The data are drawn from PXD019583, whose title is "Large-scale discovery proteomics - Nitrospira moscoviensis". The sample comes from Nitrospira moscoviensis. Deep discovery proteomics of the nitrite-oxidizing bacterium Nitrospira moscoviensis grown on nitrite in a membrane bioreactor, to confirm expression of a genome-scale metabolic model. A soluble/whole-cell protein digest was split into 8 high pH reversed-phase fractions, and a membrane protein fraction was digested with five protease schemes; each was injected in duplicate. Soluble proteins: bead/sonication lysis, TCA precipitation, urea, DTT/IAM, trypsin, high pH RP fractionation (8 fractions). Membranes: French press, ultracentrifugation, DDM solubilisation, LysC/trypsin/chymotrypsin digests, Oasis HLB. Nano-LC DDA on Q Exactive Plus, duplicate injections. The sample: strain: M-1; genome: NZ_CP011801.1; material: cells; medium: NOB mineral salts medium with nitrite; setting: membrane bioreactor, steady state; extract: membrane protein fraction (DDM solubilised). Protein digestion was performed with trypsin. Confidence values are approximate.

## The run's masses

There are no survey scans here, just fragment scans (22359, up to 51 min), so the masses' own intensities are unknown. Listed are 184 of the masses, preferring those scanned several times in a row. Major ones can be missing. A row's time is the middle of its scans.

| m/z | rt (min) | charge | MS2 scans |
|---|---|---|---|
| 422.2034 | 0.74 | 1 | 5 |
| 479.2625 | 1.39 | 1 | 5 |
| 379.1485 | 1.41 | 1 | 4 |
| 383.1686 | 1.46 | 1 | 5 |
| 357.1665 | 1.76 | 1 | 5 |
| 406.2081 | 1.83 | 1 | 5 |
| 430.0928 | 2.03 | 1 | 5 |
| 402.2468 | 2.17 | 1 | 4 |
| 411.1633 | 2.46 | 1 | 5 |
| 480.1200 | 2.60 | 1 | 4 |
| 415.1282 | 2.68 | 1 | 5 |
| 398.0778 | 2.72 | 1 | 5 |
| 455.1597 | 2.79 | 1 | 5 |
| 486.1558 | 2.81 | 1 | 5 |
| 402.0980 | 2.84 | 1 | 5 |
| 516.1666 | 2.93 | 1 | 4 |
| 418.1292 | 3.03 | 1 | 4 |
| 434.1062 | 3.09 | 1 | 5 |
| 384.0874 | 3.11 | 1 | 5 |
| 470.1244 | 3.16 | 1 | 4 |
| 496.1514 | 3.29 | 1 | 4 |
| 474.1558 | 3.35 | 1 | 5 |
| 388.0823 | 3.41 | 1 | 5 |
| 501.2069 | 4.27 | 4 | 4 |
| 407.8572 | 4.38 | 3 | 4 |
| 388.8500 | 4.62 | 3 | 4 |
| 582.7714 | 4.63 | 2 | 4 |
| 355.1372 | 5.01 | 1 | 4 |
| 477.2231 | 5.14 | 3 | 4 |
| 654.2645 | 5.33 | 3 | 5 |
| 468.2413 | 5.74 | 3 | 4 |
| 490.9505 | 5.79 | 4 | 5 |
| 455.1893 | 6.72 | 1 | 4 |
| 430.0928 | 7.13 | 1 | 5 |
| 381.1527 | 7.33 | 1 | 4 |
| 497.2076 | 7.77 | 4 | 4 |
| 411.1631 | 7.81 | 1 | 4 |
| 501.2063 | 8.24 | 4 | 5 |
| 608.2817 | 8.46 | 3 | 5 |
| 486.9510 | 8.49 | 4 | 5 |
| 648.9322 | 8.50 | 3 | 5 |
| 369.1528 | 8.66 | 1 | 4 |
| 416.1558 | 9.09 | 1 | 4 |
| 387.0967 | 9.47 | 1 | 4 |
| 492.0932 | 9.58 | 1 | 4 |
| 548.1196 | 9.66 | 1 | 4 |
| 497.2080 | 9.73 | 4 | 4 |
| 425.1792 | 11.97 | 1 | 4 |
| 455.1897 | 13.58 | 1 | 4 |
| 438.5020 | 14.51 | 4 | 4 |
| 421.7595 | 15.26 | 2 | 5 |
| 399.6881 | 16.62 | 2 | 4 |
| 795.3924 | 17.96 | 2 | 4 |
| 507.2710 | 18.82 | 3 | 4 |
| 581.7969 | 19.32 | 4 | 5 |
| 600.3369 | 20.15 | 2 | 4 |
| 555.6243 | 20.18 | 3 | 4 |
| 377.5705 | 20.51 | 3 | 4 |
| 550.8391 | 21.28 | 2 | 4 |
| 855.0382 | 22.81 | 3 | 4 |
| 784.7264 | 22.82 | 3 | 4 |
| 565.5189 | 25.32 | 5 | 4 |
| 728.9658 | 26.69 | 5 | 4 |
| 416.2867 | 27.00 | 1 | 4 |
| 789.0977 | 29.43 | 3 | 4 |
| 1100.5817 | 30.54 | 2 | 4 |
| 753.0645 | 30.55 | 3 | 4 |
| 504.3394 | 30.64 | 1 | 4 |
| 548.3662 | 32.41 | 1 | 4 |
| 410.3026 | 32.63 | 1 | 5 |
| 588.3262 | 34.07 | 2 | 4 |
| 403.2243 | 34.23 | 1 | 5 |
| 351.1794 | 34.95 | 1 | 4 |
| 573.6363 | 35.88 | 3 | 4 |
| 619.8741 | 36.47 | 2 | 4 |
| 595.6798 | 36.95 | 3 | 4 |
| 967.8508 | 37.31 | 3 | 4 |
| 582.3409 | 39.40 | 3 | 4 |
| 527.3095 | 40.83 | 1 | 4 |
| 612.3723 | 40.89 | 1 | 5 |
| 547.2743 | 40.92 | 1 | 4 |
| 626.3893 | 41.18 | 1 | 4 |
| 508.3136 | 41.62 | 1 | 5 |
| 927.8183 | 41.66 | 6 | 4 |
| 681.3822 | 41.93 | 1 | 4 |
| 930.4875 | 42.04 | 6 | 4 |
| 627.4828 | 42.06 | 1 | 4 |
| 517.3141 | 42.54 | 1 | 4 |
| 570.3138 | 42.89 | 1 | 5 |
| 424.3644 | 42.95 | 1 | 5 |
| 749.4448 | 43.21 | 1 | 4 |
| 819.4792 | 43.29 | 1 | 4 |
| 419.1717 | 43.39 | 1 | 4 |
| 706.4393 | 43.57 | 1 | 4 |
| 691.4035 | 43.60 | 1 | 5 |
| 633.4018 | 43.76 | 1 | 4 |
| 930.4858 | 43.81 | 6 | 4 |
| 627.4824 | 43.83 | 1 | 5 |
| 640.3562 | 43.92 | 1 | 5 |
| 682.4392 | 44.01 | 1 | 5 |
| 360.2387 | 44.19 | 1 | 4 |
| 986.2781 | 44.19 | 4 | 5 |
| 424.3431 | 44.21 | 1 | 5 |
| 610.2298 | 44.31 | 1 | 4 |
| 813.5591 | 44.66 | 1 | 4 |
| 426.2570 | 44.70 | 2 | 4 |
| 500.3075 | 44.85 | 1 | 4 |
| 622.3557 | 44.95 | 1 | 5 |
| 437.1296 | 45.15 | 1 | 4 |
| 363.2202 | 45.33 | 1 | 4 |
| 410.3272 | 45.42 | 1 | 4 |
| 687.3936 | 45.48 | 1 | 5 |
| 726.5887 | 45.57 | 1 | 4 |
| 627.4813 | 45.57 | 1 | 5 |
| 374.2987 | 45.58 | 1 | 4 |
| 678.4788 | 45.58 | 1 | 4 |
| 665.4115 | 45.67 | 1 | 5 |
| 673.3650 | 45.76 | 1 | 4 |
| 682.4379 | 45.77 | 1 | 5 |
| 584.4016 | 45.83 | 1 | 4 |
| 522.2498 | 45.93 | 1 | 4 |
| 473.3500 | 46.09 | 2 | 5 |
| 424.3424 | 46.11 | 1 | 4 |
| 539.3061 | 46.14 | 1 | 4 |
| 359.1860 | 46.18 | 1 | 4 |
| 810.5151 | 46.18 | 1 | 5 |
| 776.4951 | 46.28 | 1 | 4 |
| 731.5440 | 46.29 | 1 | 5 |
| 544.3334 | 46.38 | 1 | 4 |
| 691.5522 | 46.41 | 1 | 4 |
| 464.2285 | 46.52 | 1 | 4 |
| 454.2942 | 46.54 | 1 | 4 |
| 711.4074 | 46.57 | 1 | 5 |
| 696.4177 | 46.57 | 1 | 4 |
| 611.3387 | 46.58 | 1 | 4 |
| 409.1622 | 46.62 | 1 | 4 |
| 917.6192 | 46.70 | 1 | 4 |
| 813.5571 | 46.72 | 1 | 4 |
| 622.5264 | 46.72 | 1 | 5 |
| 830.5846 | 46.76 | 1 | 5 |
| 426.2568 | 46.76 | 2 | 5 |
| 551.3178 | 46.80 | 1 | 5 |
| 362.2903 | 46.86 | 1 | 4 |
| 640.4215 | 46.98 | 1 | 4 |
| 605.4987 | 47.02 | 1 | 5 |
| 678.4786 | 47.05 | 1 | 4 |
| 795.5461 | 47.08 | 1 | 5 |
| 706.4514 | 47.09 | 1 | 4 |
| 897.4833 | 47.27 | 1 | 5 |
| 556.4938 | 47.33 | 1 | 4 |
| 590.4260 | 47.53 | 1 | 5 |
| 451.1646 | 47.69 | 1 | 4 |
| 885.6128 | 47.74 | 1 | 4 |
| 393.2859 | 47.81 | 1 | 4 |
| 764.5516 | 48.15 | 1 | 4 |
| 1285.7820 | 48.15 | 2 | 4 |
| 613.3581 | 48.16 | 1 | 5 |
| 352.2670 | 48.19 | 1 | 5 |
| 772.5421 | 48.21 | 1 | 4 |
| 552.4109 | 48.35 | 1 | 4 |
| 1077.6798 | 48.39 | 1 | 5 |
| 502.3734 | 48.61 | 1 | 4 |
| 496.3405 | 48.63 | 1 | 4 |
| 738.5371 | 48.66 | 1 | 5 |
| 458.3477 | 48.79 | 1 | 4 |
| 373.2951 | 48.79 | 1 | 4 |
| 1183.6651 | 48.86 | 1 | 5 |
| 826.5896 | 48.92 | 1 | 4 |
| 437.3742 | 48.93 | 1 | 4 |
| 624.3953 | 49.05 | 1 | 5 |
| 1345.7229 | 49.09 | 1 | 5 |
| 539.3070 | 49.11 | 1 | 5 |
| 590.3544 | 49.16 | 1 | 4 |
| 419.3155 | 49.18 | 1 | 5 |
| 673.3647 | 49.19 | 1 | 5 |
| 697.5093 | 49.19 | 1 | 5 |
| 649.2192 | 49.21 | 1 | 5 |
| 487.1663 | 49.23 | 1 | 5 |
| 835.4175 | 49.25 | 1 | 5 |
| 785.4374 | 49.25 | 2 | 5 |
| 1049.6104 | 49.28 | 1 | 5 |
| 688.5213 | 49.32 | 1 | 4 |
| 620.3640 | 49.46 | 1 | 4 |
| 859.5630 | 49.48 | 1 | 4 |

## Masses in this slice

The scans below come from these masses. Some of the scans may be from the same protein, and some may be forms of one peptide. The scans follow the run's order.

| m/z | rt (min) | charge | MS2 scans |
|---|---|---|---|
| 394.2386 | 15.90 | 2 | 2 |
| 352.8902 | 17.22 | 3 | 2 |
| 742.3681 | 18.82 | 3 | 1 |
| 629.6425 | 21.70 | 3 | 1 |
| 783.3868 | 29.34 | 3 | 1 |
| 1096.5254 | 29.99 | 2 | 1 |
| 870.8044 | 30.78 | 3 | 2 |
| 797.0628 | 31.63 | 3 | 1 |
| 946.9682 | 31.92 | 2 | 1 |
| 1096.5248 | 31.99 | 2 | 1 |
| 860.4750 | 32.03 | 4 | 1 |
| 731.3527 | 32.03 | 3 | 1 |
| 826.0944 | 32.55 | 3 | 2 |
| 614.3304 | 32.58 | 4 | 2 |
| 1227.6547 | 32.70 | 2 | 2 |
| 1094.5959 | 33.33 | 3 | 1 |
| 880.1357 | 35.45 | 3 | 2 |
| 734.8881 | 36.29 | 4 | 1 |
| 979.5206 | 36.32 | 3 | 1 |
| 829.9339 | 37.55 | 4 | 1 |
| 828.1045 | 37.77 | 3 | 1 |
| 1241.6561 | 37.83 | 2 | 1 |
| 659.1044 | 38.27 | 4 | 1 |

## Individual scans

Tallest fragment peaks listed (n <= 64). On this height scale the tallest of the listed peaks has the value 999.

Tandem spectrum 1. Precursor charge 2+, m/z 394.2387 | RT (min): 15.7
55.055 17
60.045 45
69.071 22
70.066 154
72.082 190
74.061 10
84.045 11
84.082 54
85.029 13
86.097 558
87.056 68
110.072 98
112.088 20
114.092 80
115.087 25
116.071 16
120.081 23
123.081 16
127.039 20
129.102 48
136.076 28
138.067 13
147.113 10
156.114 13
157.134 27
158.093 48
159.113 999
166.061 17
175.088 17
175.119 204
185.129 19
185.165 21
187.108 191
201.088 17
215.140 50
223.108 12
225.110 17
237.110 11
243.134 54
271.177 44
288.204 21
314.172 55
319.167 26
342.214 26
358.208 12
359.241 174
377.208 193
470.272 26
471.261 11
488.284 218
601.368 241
ID: SVIEALR
Confidence: 99%
Peak labels:
60.05: a(1)
72.08: Imm-V
84.05: Imm-E-H2O
86.10: Imm-L/I
112.09: Imm-R-NH3
157.13: internal AL-CO
158.09: y(1)-NH3
159.11: a(2)
175.12: y(1)
185.13: internal AL
187.11: b(2)
201.09: internal EA
215.14: internal IE-CO
243.13: internal IE
271.18: y(2)-NH3
288.20: y(2)
314.17: internal IEA
342.21: y(3)-NH3
359.24: y(3)
470.27: y(4)-H2O
471.26: y(4)-NH3
488.28: y(4)
601.37: y(5)

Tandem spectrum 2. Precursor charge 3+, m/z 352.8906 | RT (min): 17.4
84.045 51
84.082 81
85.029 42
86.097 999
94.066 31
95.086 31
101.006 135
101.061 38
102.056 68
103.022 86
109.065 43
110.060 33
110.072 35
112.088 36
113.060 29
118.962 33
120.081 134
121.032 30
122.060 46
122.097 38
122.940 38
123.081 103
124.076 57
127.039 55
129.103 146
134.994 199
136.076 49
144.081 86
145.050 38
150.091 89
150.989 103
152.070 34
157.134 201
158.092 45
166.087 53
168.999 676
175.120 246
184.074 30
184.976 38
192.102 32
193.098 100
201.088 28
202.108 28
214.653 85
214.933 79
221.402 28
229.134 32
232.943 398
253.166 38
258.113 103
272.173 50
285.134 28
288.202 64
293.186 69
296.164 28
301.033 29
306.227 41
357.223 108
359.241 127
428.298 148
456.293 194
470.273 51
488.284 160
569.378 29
Relative to scan 1, the neutral mass is about 269.19 Da heavier. Recurring here: scan 1's y(1), y(2), y(3) and y(4). Shifted by that mass: scan 1's b(2) to 456.29 (b(4) here).
ID: IRSVIEALR
Confidence: 99%
Peak labels:
84.05: Imm-E-H2O
86.10: Imm-L/I
102.06: Imm-E
112.09: Imm-R-NH3
158.09: y(1)-NH3
175.12: y(1)
253.17: b(2)-NH3
288.20: y(2)
357.22: b(3)
359.24: y(3)
428.30: a(4)
456.29: b(4)
470.27: y(4)-H2O
488.28: y(4)
569.38: b(5)

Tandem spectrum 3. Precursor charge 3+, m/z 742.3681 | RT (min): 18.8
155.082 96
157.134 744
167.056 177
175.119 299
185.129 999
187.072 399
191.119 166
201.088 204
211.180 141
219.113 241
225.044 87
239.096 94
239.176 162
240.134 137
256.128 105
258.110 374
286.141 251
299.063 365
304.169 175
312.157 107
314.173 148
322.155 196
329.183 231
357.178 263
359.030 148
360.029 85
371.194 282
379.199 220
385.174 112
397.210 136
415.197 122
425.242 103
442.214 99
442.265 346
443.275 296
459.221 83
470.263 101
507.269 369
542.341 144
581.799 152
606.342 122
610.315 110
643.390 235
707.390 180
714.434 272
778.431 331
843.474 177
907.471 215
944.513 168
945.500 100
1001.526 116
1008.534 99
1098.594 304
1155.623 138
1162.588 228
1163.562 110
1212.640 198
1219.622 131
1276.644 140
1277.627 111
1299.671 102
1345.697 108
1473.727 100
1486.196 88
ID: LAEGVFASSSGGPGTEATVK(cam)M(ox)R
Confidence: 90%
Peak labels:
157.13: a(2)
175.12: y(1)
185.13: b(2)
256.13: internal PGT
258.11: internal AEG
286.14: internal EGV
304.17: internal GVF
314.17: b(3)
322.16: y(2)
357.18: internal AEGV
371.19: b(4)
385.17: internal PGTE
442.27: a(5)
443.28: y(3)-CH4SO
470.26: b(5)
507.27: y(3)
542.34: y(4)-CH4SO
581.80: y(10)^2
606.34: y(4)
610.32: y(11)^2
643.39: y(5)-CH4SO
707.39: y(5)
714.43: y(6)-CH4SO
778.43: y(6)
843.47: y(7)-CH4SO
907.47: y(7)
1008.53: y(8)
1098.59: y(10)-CH4SO
1155.62: y(11)-CH4SO
1162.59: y(10)
1212.64: y(12)-CH4SO
1219.62: y(11)
1276.64: y(12)
1299.67: y(13)-CH4SO
1473.73: y(15)-CH4SO

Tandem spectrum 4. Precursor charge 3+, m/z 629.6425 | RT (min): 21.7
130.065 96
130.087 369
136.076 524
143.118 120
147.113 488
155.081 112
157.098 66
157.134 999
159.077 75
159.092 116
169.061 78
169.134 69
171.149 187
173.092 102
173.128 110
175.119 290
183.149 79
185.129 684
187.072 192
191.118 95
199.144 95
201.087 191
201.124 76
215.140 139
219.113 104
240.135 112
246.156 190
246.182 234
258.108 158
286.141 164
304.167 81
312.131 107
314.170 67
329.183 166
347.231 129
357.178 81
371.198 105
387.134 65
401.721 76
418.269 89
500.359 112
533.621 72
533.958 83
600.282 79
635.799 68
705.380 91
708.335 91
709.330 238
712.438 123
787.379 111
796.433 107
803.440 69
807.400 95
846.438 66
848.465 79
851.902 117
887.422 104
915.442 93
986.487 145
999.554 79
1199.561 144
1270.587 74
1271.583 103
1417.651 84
ID: no reliable match

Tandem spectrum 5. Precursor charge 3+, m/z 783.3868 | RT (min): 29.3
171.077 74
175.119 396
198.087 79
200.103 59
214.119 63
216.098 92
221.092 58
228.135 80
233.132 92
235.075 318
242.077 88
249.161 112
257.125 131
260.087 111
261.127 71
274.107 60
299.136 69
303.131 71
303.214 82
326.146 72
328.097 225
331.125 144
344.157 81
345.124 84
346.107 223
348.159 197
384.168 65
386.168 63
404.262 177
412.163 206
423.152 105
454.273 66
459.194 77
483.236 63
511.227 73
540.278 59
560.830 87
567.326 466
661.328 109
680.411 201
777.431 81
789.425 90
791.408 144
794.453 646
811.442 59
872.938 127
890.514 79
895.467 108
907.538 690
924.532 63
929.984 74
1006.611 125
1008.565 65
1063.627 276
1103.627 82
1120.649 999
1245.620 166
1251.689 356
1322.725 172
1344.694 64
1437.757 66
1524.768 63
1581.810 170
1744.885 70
ID: GAQSM(ox)LYGSDAMGGVINIYTKR
Confidence: 99%
Peak labels:
175.12: y(1)
198.09: internal QS-H2O
200.10: internal AQ
214.12: internal GGV
216.10: internal QS
221.09: internal YG
228.14: internal IN
233.13: internal M(ox)L-CO
235.08: internal SM(ox)
242.08: internal GSD-H2O
257.13: b(3)
260.09: internal GSD
261.13: internal M(ox)L
303.21: y(2)
326.15: b(4)-H2O
331.13: internal GSDA
344.16: b(4)
348.16: internal SM(ox)L
404.26: y(3)
423.15: internal YGSD
454.27: y(7)^2
511.23: internal SM(ox)LY
540.28: b(6)-CH4SO
560.83: y(10)^2
567.33: y(4)
680.41: y(5)
777.43: y(6)-NH3
791.41: y(15)^2
794.45: y(6)
872.94: y(16)^2
890.51: y(7)-NH3
907.54: y(7)
1006.61: y(8)
1063.63: y(9)
1103.63: y(10)-NH3
1120.65: y(10)
1251.69: y(11)
1322.73: y(12)
1437.76: y(13)
1581.81: y(15)
1744.89: y(16)

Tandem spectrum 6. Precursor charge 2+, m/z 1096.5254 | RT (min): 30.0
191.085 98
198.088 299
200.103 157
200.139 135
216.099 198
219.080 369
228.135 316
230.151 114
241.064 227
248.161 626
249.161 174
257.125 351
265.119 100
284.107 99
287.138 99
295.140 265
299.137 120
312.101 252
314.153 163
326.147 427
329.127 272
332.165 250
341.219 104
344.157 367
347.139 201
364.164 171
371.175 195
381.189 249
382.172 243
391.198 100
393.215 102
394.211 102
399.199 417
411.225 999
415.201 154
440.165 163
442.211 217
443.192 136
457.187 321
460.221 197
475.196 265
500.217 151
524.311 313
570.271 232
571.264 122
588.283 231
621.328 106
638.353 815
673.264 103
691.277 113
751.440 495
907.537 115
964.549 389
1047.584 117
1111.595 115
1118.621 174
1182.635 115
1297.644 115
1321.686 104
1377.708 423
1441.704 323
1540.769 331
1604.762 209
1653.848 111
Against scan 5, the neutral mass is about 156.10 Da lighter. Recurring here: scan 5's b(3) and b(4). Shifted by that mass: that scan's y(3) to 248.16 (y(2) here), y(4) to 411.23 (y(3) here), y(5) to 524.31 (y(4) here), y(6) to 638.35 (y(5) here), y(7) to 751.44 (y(6) here).
ID: GAQSMLYGSDAM(ox)GGVINIYTK
Confidence: 99%
Peak labels:
191.09: internal SM-CO
198.09: internal QS-H2O
200.10: internal AQ
200.14: internal IN-CO
216.10: internal QS
219.08: internal SM
228.14: internal IN
230.15: y(2)-H2O
248.16: y(2)
257.13: b(3)
265.12: internal YT
287.14: internal AQS
314.15: internal SML-H2O
326.15: b(4)-H2O
329.13: internal QSM-H2O
332.17: internal SML
341.22: internal INI
344.16: b(4)
347.14: internal QSM
391.20: internal NIY
393.22: y(3)-H2O
411.23: y(3)
457.19: b(5)-H2O
460.22: internal QSML
475.20: b(5)
524.31: y(4)
570.27: b(6)-H2O
571.26: b(6)-NH3
588.28: b(6)
621.33: y(5)-NH3
638.35: y(5)
751.44: y(6)
907.54: y(8)
964.55: y(9)
1047.58: y(10)-CH4SO
1111.60: y(10)
1118.62: y(11)-CH4SO
1182.64: y(11)
1297.64: y(12)
1377.71: y(14)-CH4SO
1441.70: y(14)
1540.77: y(15)-CH4SO
1604.76: y(15)
1653.85: y(16)-CH4SO

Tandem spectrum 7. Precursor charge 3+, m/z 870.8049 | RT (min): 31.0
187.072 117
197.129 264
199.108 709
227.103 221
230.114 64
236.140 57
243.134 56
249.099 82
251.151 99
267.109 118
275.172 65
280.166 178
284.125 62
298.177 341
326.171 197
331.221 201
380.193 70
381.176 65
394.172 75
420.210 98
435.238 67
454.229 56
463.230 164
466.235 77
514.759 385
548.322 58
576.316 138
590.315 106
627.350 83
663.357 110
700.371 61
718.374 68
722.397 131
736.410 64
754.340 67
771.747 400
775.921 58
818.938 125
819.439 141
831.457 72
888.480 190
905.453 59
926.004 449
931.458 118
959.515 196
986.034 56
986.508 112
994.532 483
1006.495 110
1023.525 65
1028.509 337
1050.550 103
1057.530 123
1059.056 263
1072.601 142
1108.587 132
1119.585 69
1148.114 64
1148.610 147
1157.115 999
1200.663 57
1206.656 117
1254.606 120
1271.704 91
ID: TPVPVEHLTSSVQVITGEYIERR
Confidence: 99%
Peak labels:
187.07: internal GE
197.13: internal PV
199.11: b(2)
243.13: internal IE
249.10: internal EH-H2O
251.15: internal HL
267.11: internal EH
280.17: b(3)-H2O
298.18: b(3)
326.17: internal PVE
331.22: y(2)
380.19: internal EHL
463.23: internal PVEH
576.32: internal PVEHL
736.41: y(5)
771.75: y(20)^3
818.94: y(14)^2
819.44: y(14)^2 13C
905.45: y(7)-NH3
926.00: y(16)^2
994.53: y(17)^2
1006.50: y(8)-NH3
1023.53: y(8)
1050.55: y(18)-NH3^2
1059.06: y(18)^2
1108.59: y(19)^2
1119.59: y(9)-NH3
1148.11: y(20)-H2O^2
1148.61: y(20)-H2O^2 13C
1157.12: y(20)^2
1206.66: y(21)^2

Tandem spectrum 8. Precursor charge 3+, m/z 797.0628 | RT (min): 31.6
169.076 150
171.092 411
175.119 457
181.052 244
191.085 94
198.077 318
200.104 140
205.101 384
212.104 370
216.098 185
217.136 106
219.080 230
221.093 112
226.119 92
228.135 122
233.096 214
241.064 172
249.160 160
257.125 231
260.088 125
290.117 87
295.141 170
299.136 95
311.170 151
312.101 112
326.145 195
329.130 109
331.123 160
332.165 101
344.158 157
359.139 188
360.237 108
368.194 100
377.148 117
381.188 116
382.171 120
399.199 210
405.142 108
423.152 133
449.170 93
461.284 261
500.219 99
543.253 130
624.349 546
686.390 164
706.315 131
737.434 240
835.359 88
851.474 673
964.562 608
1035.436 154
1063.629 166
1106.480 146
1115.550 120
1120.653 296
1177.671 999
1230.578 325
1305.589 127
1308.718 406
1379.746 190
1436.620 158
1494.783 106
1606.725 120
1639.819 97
Against scan 5, this peptide measures about 41.03 Da heavier. Recurring here: that scan's b(3), b(4) and y(1).
ID: GAQSMLYGSDAMGGVINIYTK(cam)R
Confidence: 90%
Peak labels:
175.12: y(1)
191.09: internal SM-CO
200.10: internal AQ
216.10: internal QS
219.08: internal SM
221.09: internal YG
228.14: internal IN
257.13: b(3)
260.09: internal GSD
326.15: b(4)-H2O
331.12: internal GSDA
332.17: internal SML
344.16: b(4)
360.24: y(2)
405.14: internal SDAM
423.15: internal YGSD
461.28: y(3)
624.35: y(4)
737.43: y(5)
851.47: y(6)
964.56: y(7)
1063.63: y(8)
1120.65: y(9)
1177.67: y(10)
1308.72: y(11)
1379.75: y(12)
1494.78: y(13)

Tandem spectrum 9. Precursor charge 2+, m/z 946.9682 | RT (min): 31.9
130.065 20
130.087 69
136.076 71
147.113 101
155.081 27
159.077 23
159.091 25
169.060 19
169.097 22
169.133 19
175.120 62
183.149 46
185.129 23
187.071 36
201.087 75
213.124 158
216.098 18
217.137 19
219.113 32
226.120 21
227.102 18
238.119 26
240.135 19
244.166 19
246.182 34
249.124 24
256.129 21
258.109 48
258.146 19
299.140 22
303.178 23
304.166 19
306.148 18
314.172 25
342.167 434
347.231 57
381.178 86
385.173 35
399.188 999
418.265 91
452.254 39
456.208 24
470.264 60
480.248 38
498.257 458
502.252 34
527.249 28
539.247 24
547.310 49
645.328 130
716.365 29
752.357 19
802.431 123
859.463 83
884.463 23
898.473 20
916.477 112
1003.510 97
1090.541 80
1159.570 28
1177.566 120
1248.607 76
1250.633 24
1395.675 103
ID: (fo)-LAEGVFASSSGGPGTEATVK
Confidence: 90%
Peak labels:
130.09: y(1)-NH3
147.11: y(1)
155.08: internal GP
159.08: internal AS
169.06: internal EG-H2O
185.13: a(2)
187.07: internal EG
201.09: internal AE
213.12: b(2)
219.11: internal FA
238.12: internal PGT-H2O
246.18: y(2)
256.13: internal PGT
258.11: internal AEG
304.17: internal GVF
306.15: internal FAS
314.17: a(3)
342.17: b(3)
347.23: y(3)
381.18: b(4)-H2O
385.17: internal PGTE
399.19: b(4)
418.27: y(4)
456.21: internal PGTEA
470.26: a(5)
480.25: b(5)-H2O
498.26: b(5)
502.25: y(11)^2
547.31: y(5)
645.33: b(6)
716.37: b(7)
802.43: y(8)
859.46: y(9)
898.47: y(10)-H2O
916.48: y(10)
1003.51: y(11)
1090.54: y(12)
1159.57: y(13)-H2O
1177.57: y(13)
1248.61: y(14)
1395.68: y(15)

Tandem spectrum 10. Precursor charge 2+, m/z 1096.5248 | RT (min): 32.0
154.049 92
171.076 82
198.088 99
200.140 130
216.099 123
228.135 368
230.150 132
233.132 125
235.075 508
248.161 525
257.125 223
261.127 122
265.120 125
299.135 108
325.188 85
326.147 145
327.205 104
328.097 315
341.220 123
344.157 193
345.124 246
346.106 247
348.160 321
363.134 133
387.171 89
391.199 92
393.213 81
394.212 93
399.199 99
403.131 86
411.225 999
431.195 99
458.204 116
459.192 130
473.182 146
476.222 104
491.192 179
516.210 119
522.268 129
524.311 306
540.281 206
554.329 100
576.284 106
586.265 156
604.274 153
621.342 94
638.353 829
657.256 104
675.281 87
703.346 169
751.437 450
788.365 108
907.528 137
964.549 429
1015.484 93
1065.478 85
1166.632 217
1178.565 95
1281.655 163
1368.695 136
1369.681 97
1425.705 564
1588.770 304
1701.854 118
Same precursor as scan 6, but 2 min later. A modification may sit on another residue here, which would move the fragments between the two sites. The peaks in common include scan 6's b(4), y(2), y(3), y(4), y(5), y(6), y(8) and y(9).
ID: GAQSM(ox)LYGSDAMGGVINIYTK
Confidence: 99%
Peak labels:
198.09: internal QS-H2O
200.14: internal IN-CO
216.10: internal QS
228.14: internal IN
230.15: y(2)-H2O
233.13: internal M(ox)L-CO
235.08: internal SM(ox)
248.16: y(2)
257.13: b(3)
261.13: internal M(ox)L
265.12: internal YT
326.15: b(4)-H2O
327.21: internal VIN
341.22: internal INI
344.16: b(4)
345.12: internal QSM(ox)-H2O
348.16: internal SM(ox)L
363.13: internal QSM(ox)
391.20: internal NIY
393.21: y(3)-H2O
411.23: y(3)
473.18: b(5)-H2O
476.22: internal QSM(ox)L
491.19: b(5)
524.31: y(4)
540.28: b(6)-CH4SO
576.28: a(6)
586.27: b(6)-H2O
604.27: b(6)
638.35: y(5)
703.35: b(7)-CH4SO
751.44: y(6)
907.53: y(8)
964.55: y(9)
1166.63: y(11)
1281.66: y(12)
1368.70: y(13)
1425.71: y(14)
1588.77: y(15)
1701.85: y(16)

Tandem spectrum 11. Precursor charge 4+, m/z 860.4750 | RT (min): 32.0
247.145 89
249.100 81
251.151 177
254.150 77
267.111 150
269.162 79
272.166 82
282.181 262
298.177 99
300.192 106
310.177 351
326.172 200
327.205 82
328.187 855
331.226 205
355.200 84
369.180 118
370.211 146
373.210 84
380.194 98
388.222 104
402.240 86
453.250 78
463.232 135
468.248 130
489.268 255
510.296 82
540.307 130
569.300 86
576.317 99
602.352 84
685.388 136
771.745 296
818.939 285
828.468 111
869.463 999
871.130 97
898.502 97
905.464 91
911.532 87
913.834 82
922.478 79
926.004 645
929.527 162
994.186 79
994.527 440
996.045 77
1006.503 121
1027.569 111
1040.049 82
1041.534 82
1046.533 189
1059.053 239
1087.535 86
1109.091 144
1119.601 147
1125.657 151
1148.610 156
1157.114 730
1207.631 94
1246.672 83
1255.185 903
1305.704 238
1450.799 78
ID: EVVISATKTPVPVEHLTSSVQVITGEYIERR with an M+1 precursor
Confidence: 90%
Peak labels:
249.10: internal EH-H2O
251.15: internal HL
267.11: internal EH
298.18: internal TPV
300.19: a(3)
310.18: b(3)-H2O
326.17: internal PVE
327.21: internal KTP
328.19: b(3)
331.23: y(2)
373.21: internal ISAT
380.19: internal EHL
388.22: internal SATK
463.23: internal PVEH
510.30: b(5)-H2O
576.32: internal PVEHL
771.75: y(20)^3
818.94: y(14)^2
869.46: y(15)^2
905.46: y(7)-NH3
911.53: b(9)-H2O
922.48: y(7)
926.00: y(16)^2
929.53: b(9)
994.53: y(17)^2
1006.50: y(8)-NH3
1059.05: y(18)^2
1125.66: b(11)
1148.61: y(20)-NH3^2
1157.11: y(20)^2
1246.67: y(22)-NH3^2
1255.19: y(22)^2
1305.70: y(23)^2
1450.80: b(14)

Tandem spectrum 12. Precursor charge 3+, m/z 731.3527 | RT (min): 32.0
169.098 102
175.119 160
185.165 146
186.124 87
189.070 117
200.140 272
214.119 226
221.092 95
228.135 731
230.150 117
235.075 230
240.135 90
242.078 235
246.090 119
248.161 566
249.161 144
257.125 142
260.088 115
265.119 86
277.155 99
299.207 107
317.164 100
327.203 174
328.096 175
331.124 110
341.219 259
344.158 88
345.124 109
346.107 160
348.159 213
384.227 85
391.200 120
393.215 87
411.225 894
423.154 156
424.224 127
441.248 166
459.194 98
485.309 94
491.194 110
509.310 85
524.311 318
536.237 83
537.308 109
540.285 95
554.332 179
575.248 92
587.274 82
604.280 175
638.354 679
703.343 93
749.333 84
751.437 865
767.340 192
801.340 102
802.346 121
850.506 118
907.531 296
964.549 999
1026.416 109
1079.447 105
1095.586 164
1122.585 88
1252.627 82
Same neutral mass as scan 6, at another charge, but 2 min later. A modification may sit on another residue here, which would move the fragments between the two sites. The peaks in common include scan 6's b(4), y(2), y(3), y(4), y(5), y(6), y(8) and y(9).
ID: GAQSM(ox)LYGSDAMGGVINIYTK
Confidence: 99%
Peak labels:
189.07: internal MG
200.14: internal IN-CO
214.12: internal GGV
221.09: internal YG
228.14: internal IN
230.15: y(2)-H2O
235.08: internal SM(ox)
242.08: internal GSD-H2O
246.09: internal MGG
248.16: y(2)
249.16: internal LY-CO
257.13: b(3)
260.09: internal GSD
265.12: internal YT
277.16: internal LY
327.20: internal VIN
331.12: internal GSDA
341.22: internal INI
344.16: b(4)
348.16: internal SM(ox)L
384.23: internal GVIN
391.20: internal NIY
393.22: y(3)-H2O
411.23: y(3)
423.15: internal YGSD
491.19: b(5)
524.31: y(4)
604.28: b(6)
638.35: y(5)
703.34: b(7)-CH4SO
749.33: b(7)-H2O
751.44: y(6)
767.34: b(7)
850.51: y(7)
907.53: y(8)
964.55: y(9)
1026.42: b(10)
1079.45: b(11)-H2O
1095.59: y(10)

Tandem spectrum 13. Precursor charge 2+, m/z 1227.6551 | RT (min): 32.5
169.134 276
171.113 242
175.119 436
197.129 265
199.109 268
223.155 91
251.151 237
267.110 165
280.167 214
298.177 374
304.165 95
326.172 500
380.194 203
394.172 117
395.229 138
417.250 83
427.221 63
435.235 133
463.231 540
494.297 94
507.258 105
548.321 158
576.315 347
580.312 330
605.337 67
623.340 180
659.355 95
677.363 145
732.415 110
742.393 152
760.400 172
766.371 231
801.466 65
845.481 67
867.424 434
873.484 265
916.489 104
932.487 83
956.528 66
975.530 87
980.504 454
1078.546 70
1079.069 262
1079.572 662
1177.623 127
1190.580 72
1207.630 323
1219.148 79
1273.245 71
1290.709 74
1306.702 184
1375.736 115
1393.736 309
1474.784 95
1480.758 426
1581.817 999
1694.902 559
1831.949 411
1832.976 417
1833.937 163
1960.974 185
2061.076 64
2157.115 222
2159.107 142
Against scan 7, the neutral mass is about 156.10 Da lighter. Shared peaks include that scan's b(2) and b(3). Shifted by that mass, divided by the ion's charge: scan 7's y(2) to 175.12 (y(1) here), y(5) to 580.31 (y(4) here), y(8) to 867.42 (y(7) here), y(17)^2 to 916.49 (y(16)^2 here), y(20)^2 to 1079.07 (y(19)^2 here).
ID: TPVPVEHLTSSVQVITGEYIER
Confidence: 99%
Peak labels:
169.13: internal PV-CO
171.11: a(2)
175.12: y(1)
197.13: internal PV
199.11: b(2)
223.16: internal HL-CO
251.15: internal HL
267.11: internal EH
280.17: b(3)-H2O
298.18: b(3)
304.17: y(2)
326.17: internal PVE
380.19: internal EHL
395.23: b(4)
417.25: y(3)
463.23: internal PVEH
494.30: b(5)
576.32: internal PVEHL
580.31: y(4)
605.34: b(6)-H2O
623.34: b(6)
659.36: internal PVPVEH
677.36: internal PVEHLT
742.39: b(7)-H2O
760.40: b(7)
766.37: y(6)
867.42: y(7)
873.48: b(8)
916.49: y(16)^2
956.53: b(9)-H2O
980.50: y(8)
1079.07: y(19)^2
1079.57: y(9)
1207.63: y(10)
1219.15: p-NH3^2
1306.70: y(11)
1375.74: b(13)
1393.74: y(12)
1474.78: b(14)
1480.76: y(13)
1581.82: y(14)
1694.90: y(15)
1831.95: y(16)
1960.97: y(17)
2157.12: y(19)

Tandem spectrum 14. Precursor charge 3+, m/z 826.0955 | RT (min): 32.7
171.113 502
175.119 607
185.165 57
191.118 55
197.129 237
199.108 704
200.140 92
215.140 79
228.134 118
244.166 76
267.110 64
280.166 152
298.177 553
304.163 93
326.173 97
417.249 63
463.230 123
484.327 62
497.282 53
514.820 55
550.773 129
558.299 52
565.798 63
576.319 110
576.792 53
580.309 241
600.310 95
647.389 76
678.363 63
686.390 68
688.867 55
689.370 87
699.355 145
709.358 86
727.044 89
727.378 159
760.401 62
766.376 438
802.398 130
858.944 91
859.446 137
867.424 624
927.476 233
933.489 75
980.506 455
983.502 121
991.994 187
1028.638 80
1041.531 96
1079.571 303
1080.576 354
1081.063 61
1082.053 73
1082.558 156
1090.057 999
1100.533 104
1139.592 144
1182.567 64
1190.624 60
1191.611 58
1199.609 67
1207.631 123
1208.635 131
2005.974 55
ID: unknown

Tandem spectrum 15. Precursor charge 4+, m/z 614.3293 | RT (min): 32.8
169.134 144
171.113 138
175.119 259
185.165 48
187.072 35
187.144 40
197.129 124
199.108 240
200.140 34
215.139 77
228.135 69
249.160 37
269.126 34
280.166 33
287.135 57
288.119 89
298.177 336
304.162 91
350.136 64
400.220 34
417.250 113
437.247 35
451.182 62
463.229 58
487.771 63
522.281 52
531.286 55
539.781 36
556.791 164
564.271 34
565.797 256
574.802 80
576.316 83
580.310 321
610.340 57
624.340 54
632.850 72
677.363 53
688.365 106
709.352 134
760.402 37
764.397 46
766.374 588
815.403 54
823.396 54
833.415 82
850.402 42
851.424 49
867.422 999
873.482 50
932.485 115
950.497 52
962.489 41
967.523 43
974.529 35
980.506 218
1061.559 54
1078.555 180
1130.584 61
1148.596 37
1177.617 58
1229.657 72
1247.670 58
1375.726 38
The same neutral mass as scan 13, in a different charge state and at about the same time. Shared peaks include that scan's b(13), y(1), y(2), y(3), y(4), y(6), y(7) and y(8).
ID: TPVPVEHLTSSVQVITGEYIER
Confidence: 99%
Peak labels:
169.13: internal PV-CO
171.11: a(2)
175.12: y(1)
187.07: internal GE
187.14: internal LT-CO
197.13: internal PV
199.11: b(2)
200.14: internal VQ-CO
215.14: internal LT
228.14: internal VQ
280.17: b(3)-H2O
287.14: y(2)-NH3
288.12: internal TGE
298.18: b(3)
304.16: y(2)
350.14: internal GEY
400.22: y(3)-NH3
417.25: y(3)
437.25: b(8)^2
451.18: internal TGEY
463.23: internal PVEH
487.77: b(9)^2
522.28: b(10)-H2O^2
531.29: b(10)^2
565.80: b(11)-H2O^2
574.80: b(11)^2
576.32: internal PVEHL
580.31: y(4)
624.34: b(12)^2
677.36: internal PVEHLT
688.37: b(13)^2
709.35: y(5)
760.40: b(7)
766.37: y(6)
850.40: y(7)-NH3
867.42: y(7)
873.48: b(8)
962.49: y(8)-H2O
974.53: b(9)
980.51: y(8)
1061.56: b(10)
1130.58: b(11)-H2O
1148.60: b(11)
1229.66: b(12)-H2O
1247.67: b(12)
1375.73: b(13)

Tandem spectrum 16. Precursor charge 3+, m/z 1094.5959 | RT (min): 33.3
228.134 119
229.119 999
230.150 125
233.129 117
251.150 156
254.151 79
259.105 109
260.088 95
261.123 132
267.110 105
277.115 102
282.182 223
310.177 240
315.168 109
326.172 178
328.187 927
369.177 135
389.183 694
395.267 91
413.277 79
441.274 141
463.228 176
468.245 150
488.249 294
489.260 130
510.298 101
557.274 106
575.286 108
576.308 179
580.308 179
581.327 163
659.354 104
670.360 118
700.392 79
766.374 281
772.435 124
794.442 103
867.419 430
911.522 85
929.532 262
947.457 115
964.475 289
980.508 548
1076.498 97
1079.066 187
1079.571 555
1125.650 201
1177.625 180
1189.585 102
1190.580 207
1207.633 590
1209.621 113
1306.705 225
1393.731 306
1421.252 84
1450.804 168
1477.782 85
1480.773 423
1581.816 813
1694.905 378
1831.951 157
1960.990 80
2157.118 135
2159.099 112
Against scan 13, this peptide measures about 827.47 Da heavier. The peaks in common include that scan's y(12), y(13), y(14), y(15), y(16), y(17), y(19) and y(19)^2. Moved by the same mass: that scan's b(3) to 1125.65 (b(11) here), b(6) to 1450.80 (b(14) here).
ID: EVVISATKTPVPVEHLTSSVQVITGEYIER
Confidence: 99%
Peak labels:
228.13: internal VQ
229.12: b(2)
230.15: internal TK
251.15: internal HL
267.11: internal EH
310.18: b(3)-H2O
315.17: internal SVQ
326.17: internal PVE
328.19: b(3)
413.28: a(4)
441.27: b(4)
463.23: internal PVEH
510.30: b(5)-H2O
580.31: y(4)
581.33: b(6)-H2O
659.35: internal PVPVEH
700.39: b(7)
766.37: y(6)
794.44: b(15)^2
867.42: y(7)
911.52: b(9)-H2O
929.53: b(9)
980.51: y(8)
1079.07: y(19)^2
1079.57: y(9)
1125.65: b(11)
1207.63: y(10)
1306.71: y(11)
1393.73: y(12)
1421.25: y(26)^2
1450.80: b(14)
1477.78: y(27)^2
1480.77: y(13)
1581.82: y(14)
1694.91: y(15)
1831.95: y(16)
1960.99: y(17)
2157.12: y(19)

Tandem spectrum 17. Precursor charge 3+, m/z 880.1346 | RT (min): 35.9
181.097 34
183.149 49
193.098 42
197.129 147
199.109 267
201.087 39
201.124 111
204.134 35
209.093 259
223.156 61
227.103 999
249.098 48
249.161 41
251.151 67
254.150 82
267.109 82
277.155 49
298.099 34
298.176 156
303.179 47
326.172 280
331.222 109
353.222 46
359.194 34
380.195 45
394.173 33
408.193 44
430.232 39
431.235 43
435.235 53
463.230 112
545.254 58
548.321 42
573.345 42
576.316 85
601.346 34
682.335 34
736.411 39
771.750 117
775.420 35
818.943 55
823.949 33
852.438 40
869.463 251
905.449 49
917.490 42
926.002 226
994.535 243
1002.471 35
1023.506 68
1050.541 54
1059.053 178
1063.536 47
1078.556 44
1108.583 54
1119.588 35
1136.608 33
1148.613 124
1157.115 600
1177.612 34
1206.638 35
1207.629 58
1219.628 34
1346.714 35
Against scan 7, the neutral mass is about 27.99 Da heavier. Shared peaks include scan 7's y(14)^2, y(16)^2, y(17)^2, y(18)^2, y(19)^2, y(20)^2, y(20)^3 and y(21)^2. Shifted by that mass: scan 7's b(2) to 227.10, b(3) to 326.17.
ID: (fo)-TPVPVEHLTSSVQVITGEYIERR
Confidence: 85%
Peak labels:
197.13: internal PV
199.11: a(2)
209.09: b(2)-H2O
223.16: internal HL-CO
227.10: b(2)
249.10: internal EH-H2O
249.16: internal YI-CO
251.15: internal HL
267.11: internal EH
277.16: internal YI
298.18: a(3)
326.17: b(3)
331.22: y(2)
380.20: internal EHL
463.23: internal PVEH
573.35: y(4)
576.32: internal PVEHL
736.41: y(5)
771.75: y(20)^3
775.42: y(13)^2
818.94: y(14)^2
869.46: y(15)^2
905.45: y(7)-NH3
917.49: y(16)-NH3^2
926.00: y(16)^2
994.54: y(17)^2
1050.54: y(18)-NH3^2
1059.05: y(18)^2
1108.58: y(19)^2
1119.59: y(9)-NH3
1136.61: y(9)
1148.61: y(20)-NH3^2
1157.12: y(20)^2
1206.64: y(21)^2
1346.71: y(11)-NH3

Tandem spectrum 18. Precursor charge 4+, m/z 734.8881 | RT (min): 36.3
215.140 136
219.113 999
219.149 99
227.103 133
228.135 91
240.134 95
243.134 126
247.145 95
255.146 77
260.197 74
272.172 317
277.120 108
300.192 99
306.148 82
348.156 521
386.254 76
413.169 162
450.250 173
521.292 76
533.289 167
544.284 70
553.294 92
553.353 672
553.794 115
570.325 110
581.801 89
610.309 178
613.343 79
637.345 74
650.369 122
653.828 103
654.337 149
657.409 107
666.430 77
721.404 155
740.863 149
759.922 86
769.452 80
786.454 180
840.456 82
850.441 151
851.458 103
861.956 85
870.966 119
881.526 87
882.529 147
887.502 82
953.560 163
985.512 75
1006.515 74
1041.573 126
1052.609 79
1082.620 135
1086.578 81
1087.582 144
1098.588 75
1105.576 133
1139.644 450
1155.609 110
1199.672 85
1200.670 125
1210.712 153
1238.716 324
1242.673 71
ID: SVIEALRLAEGVFASSSGGPGTEATVKM(ox)R
Confidence: 99%
Peak labels:
300.19: b(3)
306.15: internal FAS
386.25: y(3)-CH4SO
450.25: y(3)
521.29: y(10)-CH4SO^2
544.28: y(10)-H2O^2
553.29: y(10)^2
553.79: y(10)^2 13C
570.33: b(11)^2
581.80: y(11)^2
610.31: y(12)^2
650.37: y(5)
653.83: y(13)^2
657.41: y(6)-CH4SO
721.40: y(6)
740.86: y(15)^2
769.45: b(7)
850.44: y(7)
882.53: b(8)
887.50: y(8)-CH4SO
953.56: b(9)
1041.57: y(10)-CH4SO
1082.62: b(10)
1098.59: y(11)-CH4SO
1105.58: y(10)
1139.64: b(11)
1155.61: y(12)-CH4SO
1210.71: a(12)
1238.72: b(12)

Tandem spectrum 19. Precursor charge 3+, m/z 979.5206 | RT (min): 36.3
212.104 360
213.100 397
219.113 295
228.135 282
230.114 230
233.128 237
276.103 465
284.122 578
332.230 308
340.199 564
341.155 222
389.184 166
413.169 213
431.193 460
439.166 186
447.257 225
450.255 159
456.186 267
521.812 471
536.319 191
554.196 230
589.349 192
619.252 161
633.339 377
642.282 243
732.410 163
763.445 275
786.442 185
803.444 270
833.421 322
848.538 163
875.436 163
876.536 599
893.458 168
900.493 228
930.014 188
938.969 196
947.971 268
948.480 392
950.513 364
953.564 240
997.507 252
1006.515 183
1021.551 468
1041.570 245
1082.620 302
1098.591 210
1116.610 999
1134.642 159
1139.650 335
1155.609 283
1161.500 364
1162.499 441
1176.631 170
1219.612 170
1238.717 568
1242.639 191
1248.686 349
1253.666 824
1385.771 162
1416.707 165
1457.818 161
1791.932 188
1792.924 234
Same neutral mass as scan 18, at another charge and at about the same time. The peaks in common include that scan's b(9), b(10), b(11), b(12) and y(3).
ID: SVIEALRLAEGVFASSSGGPGTEATVKM(ox)R
Confidence: 90%
Peak labels:
450.26: y(3)
633.34: y(5)-NH3
833.42: y(7)-NH3
953.56: b(9)
1041.57: y(10)-CH4SO
1082.62: b(10)
1098.59: y(11)-CH4SO
1139.65: b(11)
1155.61: y(12)-CH4SO
1219.61: y(12)
1238.72: b(12)
1242.64: y(13)-CH4SO
1385.77: b(13)
1416.71: y(28)-NH3^2

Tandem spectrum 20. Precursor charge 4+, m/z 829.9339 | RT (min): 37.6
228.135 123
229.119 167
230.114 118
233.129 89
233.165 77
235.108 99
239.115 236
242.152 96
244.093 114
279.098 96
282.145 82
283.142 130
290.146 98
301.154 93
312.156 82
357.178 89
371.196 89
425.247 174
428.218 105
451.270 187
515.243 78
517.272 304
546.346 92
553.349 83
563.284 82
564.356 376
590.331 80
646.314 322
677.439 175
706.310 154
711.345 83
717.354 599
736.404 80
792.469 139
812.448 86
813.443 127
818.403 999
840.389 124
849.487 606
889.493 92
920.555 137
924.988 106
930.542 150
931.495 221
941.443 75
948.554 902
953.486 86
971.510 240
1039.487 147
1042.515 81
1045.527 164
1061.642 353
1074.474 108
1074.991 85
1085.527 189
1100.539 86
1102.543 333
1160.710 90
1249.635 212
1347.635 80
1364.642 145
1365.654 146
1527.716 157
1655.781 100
ID: HTLVLIDGVIVNSPTTGAYDFGNLTAENIDR with an M+1 precursor
Confidence: 95%
Peak labels:
228.14: internal NL
229.12: internal ID
230.11: internal TGA
235.11: internal AY
239.12: b(2)
244.09: internal EN
279.10: internal YD
283.14: internal VNS-H2O
290.15: y(2)
301.15: internal VNS
357.18: internal ENI
425.25: b(8)^2
428.22: internal AENI
451.27: b(4)
517.27: y(4)
546.35: b(5)-H2O
564.36: b(5)
646.31: y(5)
677.44: b(6)
717.35: y(6)
792.47: b(7)
818.40: y(7)
849.49: b(8)
920.56: a(9)
930.54: b(9)-H2O
931.50: y(8)
948.55: b(9)
1045.53: y(9)
1061.64: b(10)
1085.53: y(10)-NH3
1102.54: y(10)
1160.71: b(11)
1249.64: y(11)
1347.64: y(12)-NH3
1364.64: y(12)
1365.65: y(12) 13C
1527.72: y(13)
1655.78: y(15)

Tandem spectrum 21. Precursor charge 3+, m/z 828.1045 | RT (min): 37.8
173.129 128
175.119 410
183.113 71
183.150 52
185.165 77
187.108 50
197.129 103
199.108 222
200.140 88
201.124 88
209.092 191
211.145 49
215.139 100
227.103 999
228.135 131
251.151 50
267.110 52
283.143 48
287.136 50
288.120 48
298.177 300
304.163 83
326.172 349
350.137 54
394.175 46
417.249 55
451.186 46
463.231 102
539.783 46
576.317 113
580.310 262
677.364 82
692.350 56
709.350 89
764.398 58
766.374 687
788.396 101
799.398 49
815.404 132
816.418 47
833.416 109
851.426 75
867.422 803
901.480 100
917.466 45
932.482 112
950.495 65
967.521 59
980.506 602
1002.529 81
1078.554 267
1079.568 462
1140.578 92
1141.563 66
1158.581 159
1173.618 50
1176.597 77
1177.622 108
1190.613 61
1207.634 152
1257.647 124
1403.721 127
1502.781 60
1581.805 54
Compared with scan 13, this peptide measures about 28.00 Da heavier. The peaks in common include that scan's y(3), y(4), y(6), y(7), y(8), y(9), y(10) and y(14). Moved by the same mass: scan 13's b(2) to 227.10, b(3) to 326.17, b(7) to 788.40, b(8) to 901.48, b(13) to 1403.72.
ID: (fo)-TPVPVEHLTSSVQVITGEYIER
Confidence: 85%
Peak labels:
175.12: y(1)
187.11: internal SV
197.13: internal PV
199.11: a(2)
200.14: internal VQ-CO
209.09: b(2)-H2O
215.14: internal LT
227.10: b(2)
228.14: internal VQ
251.15: internal HL
267.11: internal EH
287.14: y(2)-NH3
288.12: internal TGE
298.18: a(3)
304.16: y(2)
326.17: b(3)
350.14: internal GEY
417.25: y(3)
451.19: internal TGEY
463.23: internal PVEH
576.32: internal PVEHL
580.31: y(4)
677.36: internal PVEHLT
709.35: y(5)
766.37: y(6)
788.40: b(7)
867.42: y(7)
901.48: b(8)
980.51: y(8)
1002.53: b(9)
1079.57: y(9)
1158.58: b(11)-H2O
1176.60: b(11)
1190.61: y(10)-NH3
1207.63: y(10)
1257.65: b(12)-H2O
1403.72: b(13)
1502.78: b(14)
1581.81: y(14)

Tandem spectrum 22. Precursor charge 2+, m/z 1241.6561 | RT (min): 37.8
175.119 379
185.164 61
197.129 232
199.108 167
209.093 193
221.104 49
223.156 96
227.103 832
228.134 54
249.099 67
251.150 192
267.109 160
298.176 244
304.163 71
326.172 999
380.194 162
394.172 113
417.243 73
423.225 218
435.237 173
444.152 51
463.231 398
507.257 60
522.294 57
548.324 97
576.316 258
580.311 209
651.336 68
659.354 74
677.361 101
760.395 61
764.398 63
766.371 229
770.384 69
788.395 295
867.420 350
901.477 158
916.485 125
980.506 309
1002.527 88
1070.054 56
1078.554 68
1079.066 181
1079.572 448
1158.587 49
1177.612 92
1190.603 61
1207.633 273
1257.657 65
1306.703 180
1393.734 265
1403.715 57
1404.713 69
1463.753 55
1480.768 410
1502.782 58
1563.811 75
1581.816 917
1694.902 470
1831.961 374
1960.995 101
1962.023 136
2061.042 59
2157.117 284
The same neutral mass as scan 21, at another charge and at about the same time. Recurring here: that scan's y(3), y(4), y(6), y(7), y(8), y(9), y(10) and y(14).
ID: (fo)-TPVPVEHLTSSVQVITGEYIER
Confidence: 90%
Peak labels:
175.12: y(1)
197.13: internal PV
199.11: a(2)
209.09: b(2)-H2O
223.16: internal HL-CO
227.10: b(2)
228.13: internal VQ
249.10: internal EH-H2O
251.15: internal HL
267.11: internal EH
298.18: a(3)
304.16: y(2)
326.17: b(3)
380.19: internal EHL
417.24: y(3)
423.23: b(4)
463.23: internal PVEH
522.29: b(5)
576.32: internal PVEHL
580.31: y(4)
651.34: b(6)
659.35: internal PVPVEH
677.36: internal PVEHLT
760.40: a(7)
766.37: y(6)
770.38: b(7)-H2O
788.40: b(7)
867.42: y(7)
901.48: b(8)
916.49: y(16)^2
980.51: y(8)
1002.53: b(9)
1070.05: y(19)-H2O^2
1079.07: y(19)^2
1079.57: y(9)
1158.59: b(11)-H2O
1190.60: y(10)-NH3
1207.63: y(10)
1257.66: b(12)-H2O
1306.70: y(11)
1393.73: y(12)
1403.72: b(13)
1404.71: b(13) 13C
1463.75: y(13)-NH3
1480.77: y(13)
1502.78: b(14)
1563.81: y(14)-H2O
1581.82: y(14)
1694.90: y(15)
1831.96: y(16)
1961.00: y(17)
2157.12: y(19)

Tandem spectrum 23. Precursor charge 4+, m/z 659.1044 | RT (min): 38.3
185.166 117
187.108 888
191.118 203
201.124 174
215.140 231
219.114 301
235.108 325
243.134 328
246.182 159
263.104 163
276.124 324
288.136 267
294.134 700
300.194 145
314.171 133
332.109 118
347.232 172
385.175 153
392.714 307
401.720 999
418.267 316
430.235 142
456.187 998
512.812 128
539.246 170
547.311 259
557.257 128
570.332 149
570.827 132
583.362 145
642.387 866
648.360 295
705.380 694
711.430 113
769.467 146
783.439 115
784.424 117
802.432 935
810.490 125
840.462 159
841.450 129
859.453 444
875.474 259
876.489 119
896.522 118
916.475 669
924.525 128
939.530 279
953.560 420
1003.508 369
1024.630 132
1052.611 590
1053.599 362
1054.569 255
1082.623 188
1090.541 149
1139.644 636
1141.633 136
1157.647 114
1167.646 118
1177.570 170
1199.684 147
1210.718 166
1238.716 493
Compared with scan 18, this peptide measures about 303.13 Da lighter. Shared peaks include scan 18's b(3), b(7), b(10), b(11), b(11)^2 and b(12). Moved by the same mass, divided by the ion's charge: that scan's y(5) to 347.23 (y(3) here), y(6) to 418.27 (y(4) here), y(7) to 547.31 (y(5) here), y(10) to 802.43 (y(8) here), y(10)^2 to 401.72 (y(8)^2 here).
ID: SVIEALRLAEGVFASSSGGPGTEATVK
Confidence: 99%
Peak labels:
187.11: b(2)
191.12: internal FA-CO
201.12: y(4)-NH3^2
215.14: internal IE-CO
219.11: internal FA
243.13: internal IE
246.18: y(2)
300.19: b(3)
314.17: internal IEA
347.23: y(3)
385.18: internal PGTE
392.71: y(8)-H2O^2
401.72: y(8)^2
418.27: y(4)
430.24: y(9)^2
547.31: y(5)
557.26: internal PGTEAT
570.33: b(11)^2
648.36: y(6)
705.38: y(7)
769.47: b(7)
784.42: y(8)-H2O
802.43: y(8)
841.45: y(9)-H2O
859.45: y(9)
916.48: y(10)
1003.51: y(11)
1082.62: b(10)
1090.54: y(12)
1139.64: b(11)
1177.57: y(13)
1210.72: a(12)
1238.72: b(12)

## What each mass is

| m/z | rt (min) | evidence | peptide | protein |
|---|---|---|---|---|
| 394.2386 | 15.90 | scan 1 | SVIEALR | Putative Vitamin B12 transporter BtuB (A0A0K2GBC1) |
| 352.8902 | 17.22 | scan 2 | IRSVIEALR | Putative Vitamin B12 transporter BtuB (A0A0K2GBC1) |
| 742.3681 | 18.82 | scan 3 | LAEGVFASSSGGPGTEATVK(cam)M(ox)R | Putative Vitamin B12 transporter BtuB (A0A0K2GBC1) |
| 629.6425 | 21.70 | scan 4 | no label | - |
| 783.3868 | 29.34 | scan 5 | GAQSM(ox)LYGSDAMGGVINIYTKR | Putative Vitamin B12 transporter BtuB (A0A0K2GBC1) |
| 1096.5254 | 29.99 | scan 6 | GAQSMLYGSDAM(ox)GGVINIYTK | Putative Vitamin B12 transporter BtuB (A0A0K2GBC1) |
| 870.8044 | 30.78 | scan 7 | TPVPVEHLTSSVQVITGEYIERR | Putative Vitamin B12 transporter BtuB (A0A0K2GBC1) |
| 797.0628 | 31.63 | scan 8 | GAQSMLYGSDAMGGVINIYTK(cam)R | Putative Vitamin B12 transporter BtuB (A0A0K2GBC1) |
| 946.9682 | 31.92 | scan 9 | (fo)-LAEGVFASSSGGPGTEATVK | Putative Vitamin B12 transporter BtuB (A0A0K2GBC1) |
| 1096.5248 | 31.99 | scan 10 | GAQSM(ox)LYGSDAMGGVINIYTK | Putative Vitamin B12 transporter BtuB (A0A0K2GBC1) |
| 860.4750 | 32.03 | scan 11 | EVVISATKTPVPVEHLTSSVQVITGEYIERR with an M+1 precursor | Putative Vitamin B12 transporter BtuB (A0A0K2GBC1) |
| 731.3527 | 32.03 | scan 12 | GAQSM(ox)LYGSDAMGGVINIYTK | Putative Vitamin B12 transporter BtuB (A0A0K2GBC1) |
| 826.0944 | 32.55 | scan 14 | no label | - |
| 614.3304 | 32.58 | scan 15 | TPVPVEHLTSSVQVITGEYIER | Putative Vitamin B12 transporter BtuB (A0A0K2GBC1) |
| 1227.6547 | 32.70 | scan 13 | TPVPVEHLTSSVQVITGEYIER | Putative Vitamin B12 transporter BtuB (A0A0K2GBC1) |
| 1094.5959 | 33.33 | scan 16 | EVVISATKTPVPVEHLTSSVQVITGEYIER | Putative Vitamin B12 transporter BtuB (A0A0K2GBC1) |
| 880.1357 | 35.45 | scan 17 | (fo)-TPVPVEHLTSSVQVITGEYIERR | Putative Vitamin B12 transporter BtuB (A0A0K2GBC1) |
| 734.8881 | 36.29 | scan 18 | SVIEALRLAEGVFASSSGGPGTEATVKM(ox)R | Putative Vitamin B12 transporter BtuB (A0A0K2GBC1) |
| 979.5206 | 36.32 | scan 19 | SVIEALRLAEGVFASSSGGPGTEATVKM(ox)R | Putative Vitamin B12 transporter BtuB (A0A0K2GBC1) |
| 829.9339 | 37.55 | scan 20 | HTLVLIDGVIVNSPTTGAYDFGNLTAENIDR with an M+1 precursor | Putative Vitamin B12 transporter BtuB (A0A0K2GBC1) |
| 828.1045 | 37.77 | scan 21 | (fo)-TPVPVEHLTSSVQVITGEYIER | Putative Vitamin B12 transporter BtuB (A0A0K2GBC1) |
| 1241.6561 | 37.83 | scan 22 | (fo)-TPVPVEHLTSSVQVITGEYIER | Putative Vitamin B12 transporter BtuB (A0A0K2GBC1) |
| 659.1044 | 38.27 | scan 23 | SVIEALRLAEGVFASSSGGPGTEATVK | Putative Vitamin B12 transporter BtuB (A0A0K2GBC1) |

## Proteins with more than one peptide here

- Scans 1, 2, 3, 5, 6, 7, 8, 9, 10, 11, 12, 13, 15, 16, 17, 18, 19, 20, 21, 22 and 23: 13 peptides of Putative Vitamin B12 transporter BtuB (NITMOv2_1830, A0A0K2GBC1). These scans cover residues 43-73, 75-105, 111-141 and 147-168 of its 674 residues.